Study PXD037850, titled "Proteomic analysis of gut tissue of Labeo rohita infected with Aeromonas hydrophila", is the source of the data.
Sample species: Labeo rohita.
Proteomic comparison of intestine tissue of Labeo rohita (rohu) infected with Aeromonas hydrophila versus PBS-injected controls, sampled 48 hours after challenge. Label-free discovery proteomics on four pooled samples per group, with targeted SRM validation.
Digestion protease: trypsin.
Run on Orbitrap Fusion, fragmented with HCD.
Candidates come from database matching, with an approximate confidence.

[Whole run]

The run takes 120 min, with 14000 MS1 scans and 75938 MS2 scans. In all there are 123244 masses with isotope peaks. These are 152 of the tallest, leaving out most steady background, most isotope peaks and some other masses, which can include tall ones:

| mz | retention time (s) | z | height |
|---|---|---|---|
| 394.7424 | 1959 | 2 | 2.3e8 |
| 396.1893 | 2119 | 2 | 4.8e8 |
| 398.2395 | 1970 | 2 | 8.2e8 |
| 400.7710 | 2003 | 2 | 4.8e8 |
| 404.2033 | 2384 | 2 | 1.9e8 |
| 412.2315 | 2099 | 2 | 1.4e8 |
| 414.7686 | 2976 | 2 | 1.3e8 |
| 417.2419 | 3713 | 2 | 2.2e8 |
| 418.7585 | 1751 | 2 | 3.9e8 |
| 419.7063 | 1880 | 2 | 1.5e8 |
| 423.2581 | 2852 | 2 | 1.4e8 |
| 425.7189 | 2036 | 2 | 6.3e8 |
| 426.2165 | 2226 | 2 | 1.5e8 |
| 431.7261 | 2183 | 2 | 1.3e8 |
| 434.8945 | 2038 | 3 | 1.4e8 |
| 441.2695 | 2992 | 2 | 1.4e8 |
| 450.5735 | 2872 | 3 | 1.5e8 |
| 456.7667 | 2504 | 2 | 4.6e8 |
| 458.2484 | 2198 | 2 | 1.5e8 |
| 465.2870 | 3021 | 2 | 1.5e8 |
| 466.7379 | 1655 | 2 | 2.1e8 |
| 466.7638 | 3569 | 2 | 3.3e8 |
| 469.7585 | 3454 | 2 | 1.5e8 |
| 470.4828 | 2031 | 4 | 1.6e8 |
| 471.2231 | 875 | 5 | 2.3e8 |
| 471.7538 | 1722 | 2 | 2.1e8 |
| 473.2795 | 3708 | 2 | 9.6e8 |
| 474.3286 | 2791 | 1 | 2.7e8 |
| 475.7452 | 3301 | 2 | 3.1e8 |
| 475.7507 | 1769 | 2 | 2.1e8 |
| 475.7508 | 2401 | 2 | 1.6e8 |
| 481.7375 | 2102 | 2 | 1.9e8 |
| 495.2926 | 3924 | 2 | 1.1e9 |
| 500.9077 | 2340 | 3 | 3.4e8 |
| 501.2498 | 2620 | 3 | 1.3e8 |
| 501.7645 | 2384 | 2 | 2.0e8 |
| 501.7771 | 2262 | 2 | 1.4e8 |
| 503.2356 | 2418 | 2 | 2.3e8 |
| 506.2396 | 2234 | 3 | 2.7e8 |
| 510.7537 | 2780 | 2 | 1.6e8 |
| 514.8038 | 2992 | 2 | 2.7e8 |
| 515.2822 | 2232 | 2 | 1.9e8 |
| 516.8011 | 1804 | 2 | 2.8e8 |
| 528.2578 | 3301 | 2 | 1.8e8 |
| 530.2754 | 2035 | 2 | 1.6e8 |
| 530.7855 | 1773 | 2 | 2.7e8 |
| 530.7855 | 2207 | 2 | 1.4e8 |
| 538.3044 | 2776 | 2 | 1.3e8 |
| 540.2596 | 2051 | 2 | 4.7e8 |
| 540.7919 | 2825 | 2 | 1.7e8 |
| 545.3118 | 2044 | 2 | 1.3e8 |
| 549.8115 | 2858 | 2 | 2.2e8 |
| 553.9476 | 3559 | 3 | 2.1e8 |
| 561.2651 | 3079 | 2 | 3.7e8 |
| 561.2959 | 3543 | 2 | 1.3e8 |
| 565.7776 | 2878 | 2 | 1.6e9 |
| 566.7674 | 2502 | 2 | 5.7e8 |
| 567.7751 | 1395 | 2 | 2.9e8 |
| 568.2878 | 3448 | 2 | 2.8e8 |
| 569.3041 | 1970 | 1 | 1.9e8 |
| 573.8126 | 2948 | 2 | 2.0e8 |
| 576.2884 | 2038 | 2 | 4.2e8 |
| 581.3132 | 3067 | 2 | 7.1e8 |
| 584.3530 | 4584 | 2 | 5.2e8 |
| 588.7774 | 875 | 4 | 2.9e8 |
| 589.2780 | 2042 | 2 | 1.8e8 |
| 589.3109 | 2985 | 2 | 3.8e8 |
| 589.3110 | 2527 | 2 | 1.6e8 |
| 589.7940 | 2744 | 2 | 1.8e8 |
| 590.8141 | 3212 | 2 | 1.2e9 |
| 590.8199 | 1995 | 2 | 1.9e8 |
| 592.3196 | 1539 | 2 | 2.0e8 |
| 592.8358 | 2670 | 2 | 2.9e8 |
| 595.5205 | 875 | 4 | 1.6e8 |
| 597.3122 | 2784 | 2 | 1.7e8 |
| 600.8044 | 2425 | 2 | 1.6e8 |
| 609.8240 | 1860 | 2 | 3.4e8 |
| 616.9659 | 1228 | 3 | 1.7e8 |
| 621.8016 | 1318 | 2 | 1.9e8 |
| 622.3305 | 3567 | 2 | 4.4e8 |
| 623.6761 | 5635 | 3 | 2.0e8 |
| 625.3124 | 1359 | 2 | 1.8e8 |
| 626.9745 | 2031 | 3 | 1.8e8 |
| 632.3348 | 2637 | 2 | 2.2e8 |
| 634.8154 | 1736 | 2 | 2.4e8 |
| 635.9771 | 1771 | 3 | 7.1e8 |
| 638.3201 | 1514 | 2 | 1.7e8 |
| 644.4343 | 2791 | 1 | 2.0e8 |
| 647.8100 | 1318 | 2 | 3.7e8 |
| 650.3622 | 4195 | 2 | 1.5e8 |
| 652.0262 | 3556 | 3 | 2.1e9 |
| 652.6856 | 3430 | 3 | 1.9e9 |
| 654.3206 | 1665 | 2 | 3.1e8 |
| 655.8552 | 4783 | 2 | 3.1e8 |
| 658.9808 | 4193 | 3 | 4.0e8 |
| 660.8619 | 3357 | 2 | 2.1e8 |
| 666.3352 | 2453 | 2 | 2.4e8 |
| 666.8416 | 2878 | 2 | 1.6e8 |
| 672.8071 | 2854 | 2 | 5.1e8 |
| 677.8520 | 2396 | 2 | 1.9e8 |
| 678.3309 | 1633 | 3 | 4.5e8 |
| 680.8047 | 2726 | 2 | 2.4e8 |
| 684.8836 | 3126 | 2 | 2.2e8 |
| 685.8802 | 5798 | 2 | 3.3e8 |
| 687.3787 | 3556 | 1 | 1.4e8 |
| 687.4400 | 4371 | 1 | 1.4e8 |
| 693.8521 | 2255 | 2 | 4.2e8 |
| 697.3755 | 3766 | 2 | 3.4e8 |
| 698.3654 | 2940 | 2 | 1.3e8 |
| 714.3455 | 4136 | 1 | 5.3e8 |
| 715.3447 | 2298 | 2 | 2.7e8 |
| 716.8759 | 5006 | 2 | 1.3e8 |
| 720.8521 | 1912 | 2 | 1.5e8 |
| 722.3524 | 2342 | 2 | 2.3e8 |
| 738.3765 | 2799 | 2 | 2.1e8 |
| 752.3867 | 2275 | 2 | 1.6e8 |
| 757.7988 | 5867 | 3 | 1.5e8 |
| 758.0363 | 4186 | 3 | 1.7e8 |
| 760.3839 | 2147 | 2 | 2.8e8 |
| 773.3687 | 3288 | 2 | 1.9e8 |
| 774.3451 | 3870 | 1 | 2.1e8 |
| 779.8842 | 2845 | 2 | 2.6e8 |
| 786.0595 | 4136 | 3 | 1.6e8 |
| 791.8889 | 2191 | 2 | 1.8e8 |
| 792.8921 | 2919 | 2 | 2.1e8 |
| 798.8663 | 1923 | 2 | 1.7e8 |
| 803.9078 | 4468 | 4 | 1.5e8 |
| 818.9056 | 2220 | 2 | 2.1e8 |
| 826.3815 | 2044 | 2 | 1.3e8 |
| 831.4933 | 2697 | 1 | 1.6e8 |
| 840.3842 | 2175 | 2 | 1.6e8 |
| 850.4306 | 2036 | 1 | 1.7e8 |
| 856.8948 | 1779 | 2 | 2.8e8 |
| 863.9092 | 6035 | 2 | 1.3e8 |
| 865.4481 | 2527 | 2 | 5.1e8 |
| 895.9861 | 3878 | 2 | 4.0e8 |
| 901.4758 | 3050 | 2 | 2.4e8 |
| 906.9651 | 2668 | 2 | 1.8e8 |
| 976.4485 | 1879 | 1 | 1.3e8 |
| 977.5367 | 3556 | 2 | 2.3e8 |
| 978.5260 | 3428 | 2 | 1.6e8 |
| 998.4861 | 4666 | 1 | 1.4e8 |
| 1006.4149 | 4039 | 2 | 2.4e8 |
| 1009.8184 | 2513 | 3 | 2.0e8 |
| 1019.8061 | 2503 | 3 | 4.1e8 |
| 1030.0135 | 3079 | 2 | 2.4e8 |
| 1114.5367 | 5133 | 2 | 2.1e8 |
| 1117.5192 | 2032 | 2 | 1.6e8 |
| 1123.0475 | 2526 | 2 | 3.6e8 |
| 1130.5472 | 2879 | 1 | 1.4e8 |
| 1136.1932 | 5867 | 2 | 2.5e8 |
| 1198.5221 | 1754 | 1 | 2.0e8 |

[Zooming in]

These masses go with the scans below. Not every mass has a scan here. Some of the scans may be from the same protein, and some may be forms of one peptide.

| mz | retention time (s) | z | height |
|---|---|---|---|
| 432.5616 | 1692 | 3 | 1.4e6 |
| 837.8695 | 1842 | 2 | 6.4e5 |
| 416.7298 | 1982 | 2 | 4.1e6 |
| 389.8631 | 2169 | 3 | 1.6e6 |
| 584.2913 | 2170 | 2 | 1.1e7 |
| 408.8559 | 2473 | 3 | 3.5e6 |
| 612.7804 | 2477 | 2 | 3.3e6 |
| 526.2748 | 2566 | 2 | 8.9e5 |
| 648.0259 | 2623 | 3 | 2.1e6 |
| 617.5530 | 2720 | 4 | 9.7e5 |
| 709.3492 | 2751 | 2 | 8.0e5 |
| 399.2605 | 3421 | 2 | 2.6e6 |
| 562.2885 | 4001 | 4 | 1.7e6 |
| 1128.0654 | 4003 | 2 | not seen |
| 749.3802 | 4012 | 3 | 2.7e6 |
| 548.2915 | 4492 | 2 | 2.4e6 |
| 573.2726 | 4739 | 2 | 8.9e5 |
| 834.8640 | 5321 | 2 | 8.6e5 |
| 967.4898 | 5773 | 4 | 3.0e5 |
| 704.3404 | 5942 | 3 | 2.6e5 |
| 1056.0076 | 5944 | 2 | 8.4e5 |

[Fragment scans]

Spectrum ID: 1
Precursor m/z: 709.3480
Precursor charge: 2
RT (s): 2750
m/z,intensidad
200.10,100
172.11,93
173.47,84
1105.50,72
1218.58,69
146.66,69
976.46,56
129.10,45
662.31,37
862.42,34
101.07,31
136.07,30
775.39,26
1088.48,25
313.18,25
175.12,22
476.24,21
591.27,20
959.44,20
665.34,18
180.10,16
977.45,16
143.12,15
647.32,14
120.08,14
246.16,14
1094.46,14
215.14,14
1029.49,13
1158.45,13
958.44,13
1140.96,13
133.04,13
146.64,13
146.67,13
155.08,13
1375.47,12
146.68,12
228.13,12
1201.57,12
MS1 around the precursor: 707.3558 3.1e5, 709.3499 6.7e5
Rank 1: (cam)-AALENSLADTEAR
Conf.: 65%
Lower-ranked matches: another sequence or form, 35%
Peak identities: 200.10 b2 | 172.11 a2 | 1105.50 y10 | 1218.58 y11 | 976.46 y9 | 662.31 y6 | 862.42 y8 | 101.07 a1 | 775.39 y7 | 1088.48 y10-NH3 | 313.18 b3 | 175.12 y1 | 476.24 y4 | 591.27 y5 | 959.44 y9-NH3 | 246.16 y2 | 958.44 y9-H2O | 1201.57 y11-NH3

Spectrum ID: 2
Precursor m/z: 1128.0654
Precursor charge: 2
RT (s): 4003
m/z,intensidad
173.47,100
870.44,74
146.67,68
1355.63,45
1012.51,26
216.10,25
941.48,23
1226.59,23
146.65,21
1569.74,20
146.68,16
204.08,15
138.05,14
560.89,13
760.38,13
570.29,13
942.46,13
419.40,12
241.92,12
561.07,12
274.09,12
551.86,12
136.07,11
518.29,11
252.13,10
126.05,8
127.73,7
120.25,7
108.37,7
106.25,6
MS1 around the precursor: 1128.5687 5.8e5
Rank 1: SQLTGTVNVEVDAAPQQDLNR
Conf.: 90%
Lower-ranked matches: nothing close
Peak identities: 870.44 y7 | 1355.63 y12 | 1012.51 y9 | 216.10 b2 | 941.48 y8 | 1226.59 y11 | 570.29 b6-H2O

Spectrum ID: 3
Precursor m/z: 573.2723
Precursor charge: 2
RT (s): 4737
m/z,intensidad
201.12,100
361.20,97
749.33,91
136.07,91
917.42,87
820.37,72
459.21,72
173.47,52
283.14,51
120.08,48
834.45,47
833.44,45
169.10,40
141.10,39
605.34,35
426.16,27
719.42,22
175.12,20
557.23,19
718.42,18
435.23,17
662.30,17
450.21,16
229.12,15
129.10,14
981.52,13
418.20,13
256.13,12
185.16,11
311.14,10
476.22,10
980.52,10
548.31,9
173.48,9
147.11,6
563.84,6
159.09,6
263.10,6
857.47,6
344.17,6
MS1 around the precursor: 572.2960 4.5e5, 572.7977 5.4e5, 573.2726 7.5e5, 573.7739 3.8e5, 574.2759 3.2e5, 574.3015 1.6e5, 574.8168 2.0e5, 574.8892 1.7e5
Rank 1: DLPASWDWR
Conf.: 99%
Lower-ranked matches: nothing close
Peak identities: 201.12 a2 | 361.20 y2 | 749.33 y5 | 917.42 y7 | 820.37 y6 | 459.21 y7++ | 169.10 internal PA | 141.10 internal PA-CO | 175.12 y1 | 557.23 internal PASWD | 662.30 y4 | 450.21 y7-H2O++ | 229.12 b2 | 256.13 internal PAS | 476.22 y3 | 159.09 immonium W | 344.17 y2-NH3

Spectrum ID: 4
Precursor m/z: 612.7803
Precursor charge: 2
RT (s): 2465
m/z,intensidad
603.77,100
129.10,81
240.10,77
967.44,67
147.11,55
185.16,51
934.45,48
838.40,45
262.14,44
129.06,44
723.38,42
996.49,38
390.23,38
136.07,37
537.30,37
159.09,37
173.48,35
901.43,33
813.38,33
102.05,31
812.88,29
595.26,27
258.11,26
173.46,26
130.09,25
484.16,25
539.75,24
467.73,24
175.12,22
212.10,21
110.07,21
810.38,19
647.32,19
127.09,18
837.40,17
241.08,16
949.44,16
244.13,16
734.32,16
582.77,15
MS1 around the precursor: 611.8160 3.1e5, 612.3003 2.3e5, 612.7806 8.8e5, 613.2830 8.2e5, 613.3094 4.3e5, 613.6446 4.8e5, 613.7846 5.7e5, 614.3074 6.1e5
Rank 1: EQEDWFKDK
Conf.: 99%
Lower-ranked matches: nothing close
Peak identities: 603.77 prec-H2O++ | 129.10 y1-H2O | 240.10 b2-H2O | 967.44 y7 | 147.11 y1 | 838.40 y6 | 262.14 y2 | 723.38 y5 | 390.23 y3 | 537.30 y4 | 159.09 immonium W | 102.05 a1 | 258.11 b2 | 130.09 y1-NH3 | 484.16 b4-H2O | 241.08 b2-NH3 | 949.44 y7-H2O | 244.13 y2-H2O

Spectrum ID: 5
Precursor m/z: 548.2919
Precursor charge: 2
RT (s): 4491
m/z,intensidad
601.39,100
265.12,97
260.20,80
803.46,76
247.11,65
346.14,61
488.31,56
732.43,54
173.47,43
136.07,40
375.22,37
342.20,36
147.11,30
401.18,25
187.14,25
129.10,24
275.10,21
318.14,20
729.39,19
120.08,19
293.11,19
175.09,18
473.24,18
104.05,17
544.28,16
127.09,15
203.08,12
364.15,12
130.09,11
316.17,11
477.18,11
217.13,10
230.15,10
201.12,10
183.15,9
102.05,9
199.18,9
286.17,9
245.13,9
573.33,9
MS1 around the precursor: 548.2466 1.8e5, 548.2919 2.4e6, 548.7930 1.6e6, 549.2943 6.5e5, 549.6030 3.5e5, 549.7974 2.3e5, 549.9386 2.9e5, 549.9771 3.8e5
Rank 1: EYAMLLDIK
Conf.: 99%
Lower-ranked matches: nothing close
Peak identities: 601.39 y5 | 265.12 a2 | 260.20 y2 | 803.46 y7 | 346.14 b3-H2O | 488.31 y4 | 732.43 y6 | 136.07 immonium Y | 375.22 y3 | 342.20 internal LLD | 147.11 y1 | 129.10 y1-H2O | 275.10 b2-H2O | 293.11 b2 | 175.09 internal AM-CO | 473.24 internal MLLD | 104.05 immonium M | 203.08 internal AM | 364.15 b3 | 130.09 y1-NH3 | 316.17 internal AML | 477.18 b4-H2O | 217.13 internal ML-CO | 102.05 a1 | 245.13 internal ML

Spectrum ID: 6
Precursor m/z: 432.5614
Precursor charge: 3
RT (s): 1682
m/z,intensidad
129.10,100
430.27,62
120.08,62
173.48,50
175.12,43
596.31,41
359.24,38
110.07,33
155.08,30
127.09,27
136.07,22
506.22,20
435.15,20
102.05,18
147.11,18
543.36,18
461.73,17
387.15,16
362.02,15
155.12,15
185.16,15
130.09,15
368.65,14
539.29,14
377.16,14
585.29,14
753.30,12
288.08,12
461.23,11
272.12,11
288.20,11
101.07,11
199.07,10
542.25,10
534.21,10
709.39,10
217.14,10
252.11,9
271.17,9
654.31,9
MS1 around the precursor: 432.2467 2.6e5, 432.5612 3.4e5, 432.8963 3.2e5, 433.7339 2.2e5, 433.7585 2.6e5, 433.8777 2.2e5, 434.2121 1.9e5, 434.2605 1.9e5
Rank 1: KNHEEDLAALR
Conf.: 99%
Lower-ranked matches: nothing close
Peak identities: 430.27 y4 | 175.12 y1 | 359.24 y3 | 110.07 immonium H | 102.05 immonium E | 543.36 y5 | 368.65 b6-NH3++ | 377.16 b6++ | 753.30 b6 | 288.20 y2 | 271.17 y2-NH3

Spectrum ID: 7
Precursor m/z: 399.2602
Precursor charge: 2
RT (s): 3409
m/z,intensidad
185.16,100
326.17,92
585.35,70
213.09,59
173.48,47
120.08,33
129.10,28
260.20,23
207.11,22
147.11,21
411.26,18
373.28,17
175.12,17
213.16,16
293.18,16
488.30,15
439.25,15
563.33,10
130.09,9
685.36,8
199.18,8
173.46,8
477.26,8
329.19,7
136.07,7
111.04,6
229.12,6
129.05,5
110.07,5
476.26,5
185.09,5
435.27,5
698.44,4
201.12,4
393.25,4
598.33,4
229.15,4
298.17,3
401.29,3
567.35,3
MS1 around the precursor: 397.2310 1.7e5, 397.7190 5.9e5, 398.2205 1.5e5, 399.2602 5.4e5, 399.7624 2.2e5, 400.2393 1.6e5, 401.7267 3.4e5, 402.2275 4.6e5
Rank 1: VLPDLIK
Conf.: 99%
Lower-ranked matches: nothing close
Peak identities: 185.16 a2 | 326.17 internal LPD | 585.35 y5 | 129.10 y1-H2O | 260.20 y2 | 147.11 y1 | 373.28 y3 | 213.16 b2 | 293.18 y5++ | 488.30 y4 | 439.25 internal LPDL | 130.09 y1-NH3 | 698.44 y6 | 567.35 y5-H2O

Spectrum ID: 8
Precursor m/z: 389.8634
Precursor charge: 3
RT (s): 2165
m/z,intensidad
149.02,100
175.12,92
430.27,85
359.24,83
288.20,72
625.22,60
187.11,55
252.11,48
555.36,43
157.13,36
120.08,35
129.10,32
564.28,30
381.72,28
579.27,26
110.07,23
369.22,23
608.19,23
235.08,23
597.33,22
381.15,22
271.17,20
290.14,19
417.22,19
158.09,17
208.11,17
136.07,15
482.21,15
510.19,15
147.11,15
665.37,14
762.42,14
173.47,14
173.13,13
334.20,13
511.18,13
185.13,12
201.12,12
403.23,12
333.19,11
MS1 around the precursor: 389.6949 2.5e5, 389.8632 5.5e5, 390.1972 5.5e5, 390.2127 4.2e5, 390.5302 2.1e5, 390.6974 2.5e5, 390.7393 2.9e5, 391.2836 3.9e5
Compared with scan 6, the neutral mass is about 128.09 Da lighter. The peaks in common include that scan's y1, y2, y3 and y4. Shifted by that mass: scan 6's b6 to 625.22 (b5 here).
Rank 1: NHEEDLAALR
Conf.: 99%
Lower-ranked matches: nothing close
Peak identities: 175.12 y1 | 430.27 y4 | 359.24 y3 | 288.20 y2 | 625.22 b5 | 252.11 b2 | 157.13 internal LA-CO | 110.07 immonium H | 608.19 b5-NH3 | 235.08 b2-NH3 | 381.15 b3 | 271.17 y2-NH3 | 158.09 y1-NH3 | 510.19 b4 | 511.18 internal HEED | 185.13 internal LA

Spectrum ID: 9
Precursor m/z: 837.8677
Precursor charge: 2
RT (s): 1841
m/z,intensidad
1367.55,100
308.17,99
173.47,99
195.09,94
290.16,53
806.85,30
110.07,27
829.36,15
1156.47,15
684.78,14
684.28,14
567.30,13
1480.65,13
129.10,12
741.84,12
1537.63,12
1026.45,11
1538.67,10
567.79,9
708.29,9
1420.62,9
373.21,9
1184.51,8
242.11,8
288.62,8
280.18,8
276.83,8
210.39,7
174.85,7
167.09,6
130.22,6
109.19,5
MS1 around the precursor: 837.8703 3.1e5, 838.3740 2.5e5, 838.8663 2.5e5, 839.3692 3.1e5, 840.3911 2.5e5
Rank 1: HGIPDETC(cam)NNYQAR
Conf.: 60%
Lower-ranked matches: another sequence or form, 40%
Peak identities: 1367.55 y11 | 308.17 b3 | 195.09 b2 | 290.16 b3-H2O | 110.07 immonium H | 829.36 prec-NH3++ | 684.78 y11++ isotope | 684.28 y11++ | 1480.65 y12 | 1537.63 y13 | 1026.45 y8 | 280.18 a3 | 167.09 a2

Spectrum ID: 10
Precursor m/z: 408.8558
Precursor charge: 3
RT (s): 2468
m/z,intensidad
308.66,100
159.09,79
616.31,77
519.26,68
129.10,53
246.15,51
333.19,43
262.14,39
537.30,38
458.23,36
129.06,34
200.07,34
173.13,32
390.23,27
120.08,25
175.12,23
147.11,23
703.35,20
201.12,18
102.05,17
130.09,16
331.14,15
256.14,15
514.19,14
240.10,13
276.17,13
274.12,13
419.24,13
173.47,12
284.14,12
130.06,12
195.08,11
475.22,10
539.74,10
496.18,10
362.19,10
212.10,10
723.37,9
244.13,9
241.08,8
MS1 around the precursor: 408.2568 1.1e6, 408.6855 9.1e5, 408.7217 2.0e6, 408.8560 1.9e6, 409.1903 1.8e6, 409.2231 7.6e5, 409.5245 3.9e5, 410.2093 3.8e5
Same neutral mass as scan 4, at another charge and at about the same time. Recurring here: scan 4's y1, y2, y3, y4 and y5.
Rank 1: EQEDWFKDK
Conf.: 99%
Lower-ranked matches: nothing close
Peak identities: 159.09 immonium W | 129.10 y1-H2O | 262.14 y2 | 537.30 y4 | 390.23 y3 | 120.08 immonium F | 147.11 y1 | 102.05 a1 | 130.09 y1-NH3 | 240.10 b2-H2O | 475.22 y7-H2O++ | 539.74 y8-NH3++ | 362.19 y5++ | 723.37 y5 | 244.13 y2-H2O | 241.08 b2-NH3

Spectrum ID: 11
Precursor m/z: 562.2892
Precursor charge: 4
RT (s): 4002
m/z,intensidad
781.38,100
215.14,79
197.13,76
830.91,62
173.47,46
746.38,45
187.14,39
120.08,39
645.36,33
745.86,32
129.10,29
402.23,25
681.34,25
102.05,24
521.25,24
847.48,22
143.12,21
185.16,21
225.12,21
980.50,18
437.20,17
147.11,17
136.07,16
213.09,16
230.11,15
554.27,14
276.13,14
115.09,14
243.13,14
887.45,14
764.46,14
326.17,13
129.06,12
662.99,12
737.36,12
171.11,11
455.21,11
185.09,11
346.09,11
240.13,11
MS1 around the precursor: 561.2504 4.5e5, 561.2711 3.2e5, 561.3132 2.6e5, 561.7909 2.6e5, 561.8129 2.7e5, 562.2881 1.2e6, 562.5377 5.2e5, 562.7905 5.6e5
Rank 1: EIETLVAEIEKEKEEEAEK
Conf.: 90%
Lower-ranked matches: nothing close
Peak identities: 781.38 y13++ | 215.14 a2 | 830.91 y14++ | 745.86 y12++ | 129.10 y1-H2O | 681.34 y11++ | 102.05 a1 | 521.25 y13+++ | 143.12 internal VA-CO | 225.12 b2-H2O | 147.11 y1 | 554.27 y14+++ | 243.13 b2 | 887.45 y15++ | 171.11 internal VA | 455.21 b4-H2O

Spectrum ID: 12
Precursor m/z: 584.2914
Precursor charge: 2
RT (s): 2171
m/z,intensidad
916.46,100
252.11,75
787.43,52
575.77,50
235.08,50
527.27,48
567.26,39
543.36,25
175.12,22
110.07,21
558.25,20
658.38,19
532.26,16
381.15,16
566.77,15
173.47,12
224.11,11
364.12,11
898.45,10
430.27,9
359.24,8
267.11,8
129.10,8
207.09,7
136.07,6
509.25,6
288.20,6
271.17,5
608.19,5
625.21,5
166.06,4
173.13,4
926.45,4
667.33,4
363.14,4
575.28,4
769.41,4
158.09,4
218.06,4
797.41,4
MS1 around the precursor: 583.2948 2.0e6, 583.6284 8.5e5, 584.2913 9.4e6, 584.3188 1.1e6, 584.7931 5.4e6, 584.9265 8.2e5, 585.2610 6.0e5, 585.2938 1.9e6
The same neutral mass as scan 8, in a different charge state and at about the same time. Shared peaks include scan 8's b2, b3, b5, y1, y2, y3 and y4.
Rank 1: NHEEDLAALR
Conf.: 99%
Lower-ranked matches: nothing close
Peak identities: 916.46 y8 | 252.11 b2 | 787.43 y7 | 575.77 prec-NH3++ | 235.08 b2-NH3 | 527.27 y9++ | 543.36 y5 | 175.12 y1 | 110.07 immonium H | 658.38 y6 | 381.15 b3 | 224.11 a2 | 364.12 b3-NH3 | 898.45 y8-H2O | 430.27 y4 | 359.24 y3 | 267.11 internal HE | 288.20 y2 | 271.17 y2-NH3 | 608.19 b5-NH3 | 625.21 b5 | 363.14 b3-H2O | 575.28 prec-H2O++ | 769.41 y7-H2O | 158.09 y1-NH3

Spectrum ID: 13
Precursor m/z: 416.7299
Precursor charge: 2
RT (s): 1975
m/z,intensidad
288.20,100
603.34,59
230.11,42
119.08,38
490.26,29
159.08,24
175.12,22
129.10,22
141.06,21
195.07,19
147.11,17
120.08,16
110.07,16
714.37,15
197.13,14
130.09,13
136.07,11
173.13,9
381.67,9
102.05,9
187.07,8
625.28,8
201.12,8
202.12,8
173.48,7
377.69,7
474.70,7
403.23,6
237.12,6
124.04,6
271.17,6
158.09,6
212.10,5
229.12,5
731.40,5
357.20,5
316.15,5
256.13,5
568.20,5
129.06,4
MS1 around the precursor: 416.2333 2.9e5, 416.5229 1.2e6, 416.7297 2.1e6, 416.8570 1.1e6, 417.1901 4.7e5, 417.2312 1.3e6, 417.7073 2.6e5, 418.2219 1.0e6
Rank 1: TQISDLR
Conf.: 99%
Lower-ranked matches: nothing close
Peak identities: 288.20 y2 | 603.34 y5 | 230.11 b2 | 490.26 y4 | 175.12 y1 | 714.37 y6-NH3 | 173.13 internal IS-CO | 201.12 internal IS | 202.12 a2 | 403.23 y3 | 237.12 y4-NH3++ | 271.17 y2-NH3 | 158.09 y1-NH3 | 212.10 b2-H2O | 229.12 internal DL | 731.40 y6 | 357.20 y6-H2O++ | 316.15 internal ISD

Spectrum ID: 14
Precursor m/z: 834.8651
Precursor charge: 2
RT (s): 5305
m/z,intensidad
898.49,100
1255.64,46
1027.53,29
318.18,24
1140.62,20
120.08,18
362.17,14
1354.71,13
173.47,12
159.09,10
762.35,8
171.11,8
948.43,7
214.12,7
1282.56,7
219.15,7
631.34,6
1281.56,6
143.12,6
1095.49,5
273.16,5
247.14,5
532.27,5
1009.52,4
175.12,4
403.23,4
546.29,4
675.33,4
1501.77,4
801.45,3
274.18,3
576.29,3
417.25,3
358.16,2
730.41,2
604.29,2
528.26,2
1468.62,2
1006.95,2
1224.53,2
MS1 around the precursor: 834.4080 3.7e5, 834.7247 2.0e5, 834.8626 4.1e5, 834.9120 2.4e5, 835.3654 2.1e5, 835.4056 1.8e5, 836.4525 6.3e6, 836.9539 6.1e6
Rank 1: NSWGEFWGESGWAR
Conf.: 99%
Lower-ranked matches: nothing close
Peak identities: 120.08 immonium F | 159.09 immonium W | 762.35 y7 | 948.43 y8 | 1282.56 y11 isotope | 1281.56 y11 | 1095.49 y9 | 175.12 y1 | 576.29 y5 | 1224.53 y10

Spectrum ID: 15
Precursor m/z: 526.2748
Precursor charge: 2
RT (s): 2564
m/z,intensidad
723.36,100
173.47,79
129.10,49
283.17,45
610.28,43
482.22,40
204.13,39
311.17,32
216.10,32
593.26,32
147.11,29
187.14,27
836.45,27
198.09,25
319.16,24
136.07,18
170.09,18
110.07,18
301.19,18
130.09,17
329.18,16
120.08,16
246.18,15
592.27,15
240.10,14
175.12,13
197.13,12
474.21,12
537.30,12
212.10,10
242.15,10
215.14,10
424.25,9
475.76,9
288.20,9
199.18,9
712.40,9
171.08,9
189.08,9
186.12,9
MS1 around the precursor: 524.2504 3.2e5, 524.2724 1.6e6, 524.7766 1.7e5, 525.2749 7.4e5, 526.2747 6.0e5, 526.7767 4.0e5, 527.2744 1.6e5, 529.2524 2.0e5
Rank 1: GGTLIQYDGK
Conf.: 99%
Lower-ranked matches: nothing close
Peak identities: 723.36 y6 | 129.10 y1-H2O | 610.28 y5 | 482.22 y4 | 204.13 y2 | 311.17 b4-H2O | 216.10 b3 | 593.26 y5-NH3 | 147.11 y1 | 187.14 internal TL-CO | 836.45 y7 | 198.09 b3-H2O | 319.16 y3 | 136.07 immonium Y | 301.19 a4 | 130.09 y1-NH3 | 329.18 b4 | 592.27 y5-H2O | 197.13 internal TL-H2O | 242.15 internal IQ | 215.14 internal TL | 424.25 b5-H2O | 186.12 y2-H2O

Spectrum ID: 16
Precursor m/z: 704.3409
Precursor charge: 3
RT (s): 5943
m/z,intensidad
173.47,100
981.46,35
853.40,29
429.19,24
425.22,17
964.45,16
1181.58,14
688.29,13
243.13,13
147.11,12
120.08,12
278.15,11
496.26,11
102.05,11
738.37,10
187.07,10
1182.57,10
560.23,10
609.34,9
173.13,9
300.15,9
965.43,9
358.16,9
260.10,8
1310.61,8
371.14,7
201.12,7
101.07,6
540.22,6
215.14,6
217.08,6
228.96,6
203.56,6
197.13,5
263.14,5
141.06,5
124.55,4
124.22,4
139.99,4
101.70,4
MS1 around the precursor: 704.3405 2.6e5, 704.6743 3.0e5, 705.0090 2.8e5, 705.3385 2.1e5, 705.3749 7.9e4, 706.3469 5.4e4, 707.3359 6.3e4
Rank 1: ADLEMQIESLQDELAFMK
Conf.: 99%
Lower-ranked matches: nothing close
Peak identities: 981.46 y8 | 853.40 y7 | 429.19 b4 | 425.22 y3 | 964.45 y8-NH3 | 1181.58 y10 | 688.29 b6 | 243.13 internal LE | 147.11 y1 | 120.08 immonium F | 278.15 y2 | 496.26 y4 | 102.05 immonium E | 738.37 y6 | 187.07 b2 | 560.23 b5 | 609.34 y5 | 173.13 internal SL-CO | 300.15 b3 | 260.10 internal MQ | 1310.61 y11 | 201.12 internal SL | 101.07 immonium Q | 215.14 internal LE-CO | 217.08 internal ES

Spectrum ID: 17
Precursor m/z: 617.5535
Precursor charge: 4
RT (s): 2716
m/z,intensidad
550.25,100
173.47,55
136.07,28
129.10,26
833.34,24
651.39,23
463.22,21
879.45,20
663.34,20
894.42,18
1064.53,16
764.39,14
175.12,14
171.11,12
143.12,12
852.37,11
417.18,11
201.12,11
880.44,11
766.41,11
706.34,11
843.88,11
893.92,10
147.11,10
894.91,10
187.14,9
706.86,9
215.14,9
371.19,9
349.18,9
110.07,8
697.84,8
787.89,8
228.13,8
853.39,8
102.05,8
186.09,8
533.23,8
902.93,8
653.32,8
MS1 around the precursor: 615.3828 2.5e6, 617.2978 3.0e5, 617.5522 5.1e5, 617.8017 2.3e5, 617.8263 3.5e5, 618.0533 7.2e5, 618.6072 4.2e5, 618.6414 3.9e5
Rank 1: QGRPIVIC(cam)DKEDYETISNSSR
Conf.: 99%
Lower-ranked matches: nothing close
Peak identities: 550.25 y5 | 136.07 immonium Y | 651.39 b6 | 463.22 y4 | 663.34 y6 | 894.42 b15-NH3++ | 764.39 y7 | 175.12 y1 | 852.37 y14++ | 201.12 internal IS | 706.34 b12++ | 843.88 b14-NH3++ | 893.92 b15-H2O++ | 187.14 internal TI-CO | 215.14 internal TI | 349.18 y3 | 697.84 b12-NH3++ | 787.89 b13++ | 102.05 immonium E | 186.09 b2 | 533.23 y5-NH3 | 902.93 b15++

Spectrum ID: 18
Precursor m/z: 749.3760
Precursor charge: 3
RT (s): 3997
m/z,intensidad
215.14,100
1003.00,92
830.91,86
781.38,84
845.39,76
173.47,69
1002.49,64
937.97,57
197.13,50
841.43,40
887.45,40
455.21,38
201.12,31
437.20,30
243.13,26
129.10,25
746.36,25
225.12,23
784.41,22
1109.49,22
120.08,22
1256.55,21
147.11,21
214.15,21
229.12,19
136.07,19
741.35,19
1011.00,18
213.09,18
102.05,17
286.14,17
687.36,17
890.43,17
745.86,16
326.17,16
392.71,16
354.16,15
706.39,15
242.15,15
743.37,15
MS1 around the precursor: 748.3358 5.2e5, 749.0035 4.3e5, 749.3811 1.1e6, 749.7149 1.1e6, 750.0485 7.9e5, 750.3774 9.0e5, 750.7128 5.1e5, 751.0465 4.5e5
The same neutral mass as scan 11, at another charge and at about the same time. Shared peaks include that scan's b2, y1, y12++, y13++, y14++ and y15++.
Rank 1: EIETLVAEIEKEKEEEAEK
Conf.: 90%
Lower-ranked matches: nothing close
Peak identities: 215.14 a2 | 1003.00 y17++ isotope | 830.91 y14++ | 781.38 y13++ | 845.39 y7-NH3 | 1002.49 y17++ | 937.97 y16++ | 887.45 y15++ | 455.21 b4-H2O | 243.13 b2 | 129.10 y1-H2O | 746.36 y12++ isotope | 225.12 b2-H2O | 147.11 y1 | 102.05 a1 | 745.86 y12++ | 354.16 b3-H2O | 743.37 prec-H2O+++

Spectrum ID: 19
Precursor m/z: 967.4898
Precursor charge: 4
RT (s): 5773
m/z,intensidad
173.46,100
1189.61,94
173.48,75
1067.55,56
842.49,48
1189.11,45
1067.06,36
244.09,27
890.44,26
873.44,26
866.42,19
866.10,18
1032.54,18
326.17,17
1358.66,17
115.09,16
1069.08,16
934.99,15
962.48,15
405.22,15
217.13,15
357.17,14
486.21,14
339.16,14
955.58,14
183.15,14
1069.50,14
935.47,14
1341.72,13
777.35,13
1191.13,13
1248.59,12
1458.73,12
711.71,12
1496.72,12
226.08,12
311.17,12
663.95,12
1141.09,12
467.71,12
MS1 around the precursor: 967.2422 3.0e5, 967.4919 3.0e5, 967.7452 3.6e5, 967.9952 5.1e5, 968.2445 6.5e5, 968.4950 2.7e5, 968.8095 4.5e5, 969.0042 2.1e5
Rank 1: ENIEPGHIPGSINMPFPIFMDSTSGLELPVEELKK isolated at M+1
Conf.: 85%
Lower-ranked matches: another sequence or form, 15%
Peak identities: 1189.61 y21++ isotope | 1067.55 y19++ isotope | 842.49 y7 | 1189.11 y21++ | 1067.06 y19++ | 244.09 b2 | 890.44 b8 | 326.17 internal PVE | 1358.66 b13 | 405.22 internal PGHI | 357.17 b3 | 486.21 b4 | 339.16 b3-H2O | 955.58 y8 | 777.35 b7 | 711.71 y19+++ | 226.08 b2-H2O

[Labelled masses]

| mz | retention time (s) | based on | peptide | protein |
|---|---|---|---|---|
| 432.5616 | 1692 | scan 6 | KNHEEDLAALR | Type I cytoskeletal 19-like protein (A0A498L9U1) |
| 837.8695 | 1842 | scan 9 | HGIPDETC(cam)NNYQAR (uncertain) | Cathepsin Z-like protein (A0A498N921), if the peptide is right |
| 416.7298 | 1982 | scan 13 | TQISDLR | Type I cytoskeletal 19-like protein (A0A498L9U1) |
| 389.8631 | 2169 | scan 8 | NHEEDLAALR | Type I cytoskeletal 19-like protein (A0A498L9U1) |
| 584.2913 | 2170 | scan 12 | NHEEDLAALR | Type I cytoskeletal 19-like protein (A0A498L9U1) |
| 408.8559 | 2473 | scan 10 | EQEDWFKDK | Type I cytoskeletal 19-like protein (A0A498L9U1) |
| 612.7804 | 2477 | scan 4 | EQEDWFKDK | Type I cytoskeletal 19-like protein (A0A498L9U1) |
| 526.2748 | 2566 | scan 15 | GGTLIQYDGK | Malate dehydrogenase, cytoplasmic (A0A498NFB1) |
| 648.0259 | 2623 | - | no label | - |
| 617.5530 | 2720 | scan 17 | QGRPIVIC(cam)DKEDYETISNSSR | glutamine--fructose-6-phosphate transaminase (isomerizing) (A0A498LN13) |
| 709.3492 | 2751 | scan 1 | (cam)-AALENSLADTEAR (uncertain) | Type I cytoskeletal 19-like protein (A0A498L9U1), if the peptide is right |
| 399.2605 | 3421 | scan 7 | VLPDLIK | glutamine--fructose-6-phosphate transaminase (isomerizing) (A0A498LN13) |
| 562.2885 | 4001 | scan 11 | EIETLVAEIEKEKEEEAEK | Proteasome subunit alpha type-7 (A0ABQ8LQF1) |
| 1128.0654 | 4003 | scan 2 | SQLTGTVNVEVDAAPQQDLNR | Type I cytoskeletal 19-like protein (A0A498L9U1) |
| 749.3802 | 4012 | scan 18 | EIETLVAEIEKEKEEEAEK | Proteasome subunit alpha type-7 (A0ABQ8LQF1) |
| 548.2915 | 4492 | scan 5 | EYAMLLDIK | Type I cytoskeletal 19-like protein (A0A498L9U1) |
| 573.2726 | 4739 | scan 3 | DLPASWDWR | Cathepsin Z-like protein (A0A498N921) |
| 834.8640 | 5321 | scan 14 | NSWGEFWGESGWAR | Cathepsin Z-like protein (A0A498N921) |
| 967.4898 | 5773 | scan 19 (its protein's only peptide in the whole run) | ENIEPGHIPGSINMPFPIFMDSTSGLELPVEELKK isolated at M+1 | Sulfurtransferase (A0A498NM22) (rests on one peptide) |
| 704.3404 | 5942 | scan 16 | ADLEMQIESLQDELAFMK | Type I cytoskeletal 19-like protein (A0A498L9U1) |
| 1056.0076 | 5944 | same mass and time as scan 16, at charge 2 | ADLEMQIESLQDELAFMK | Type I cytoskeletal 19-like protein (A0A498L9U1) |

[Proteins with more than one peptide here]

- Scans 2, 4, 5, 6, 8, 10, 12, 13 and 16: 7 peptides of Type I cytoskeletal 19-like protein (ROHU_035781, A0A498L9U1). These scans cover residues 213-262, 281-289, 309-315 and 377-385 of its 1163 residues. Scan 1 may belong here too.
- Scans 3 and 14: 2 peptides of Cathepsin Z-like protein (ROHU_021706, A0A498N921). These scans cover residues 42-50 and 196-209 of its 239 residues. Scan 9 may belong here too.
- Scans 7 and 17: 2 peptides of glutamine--fructose-6-phosphate transaminase (isomerizing) (ROHU_029472, A0A498LN13). These scans cover residues 534-540 and 635-655 of its 691 residues.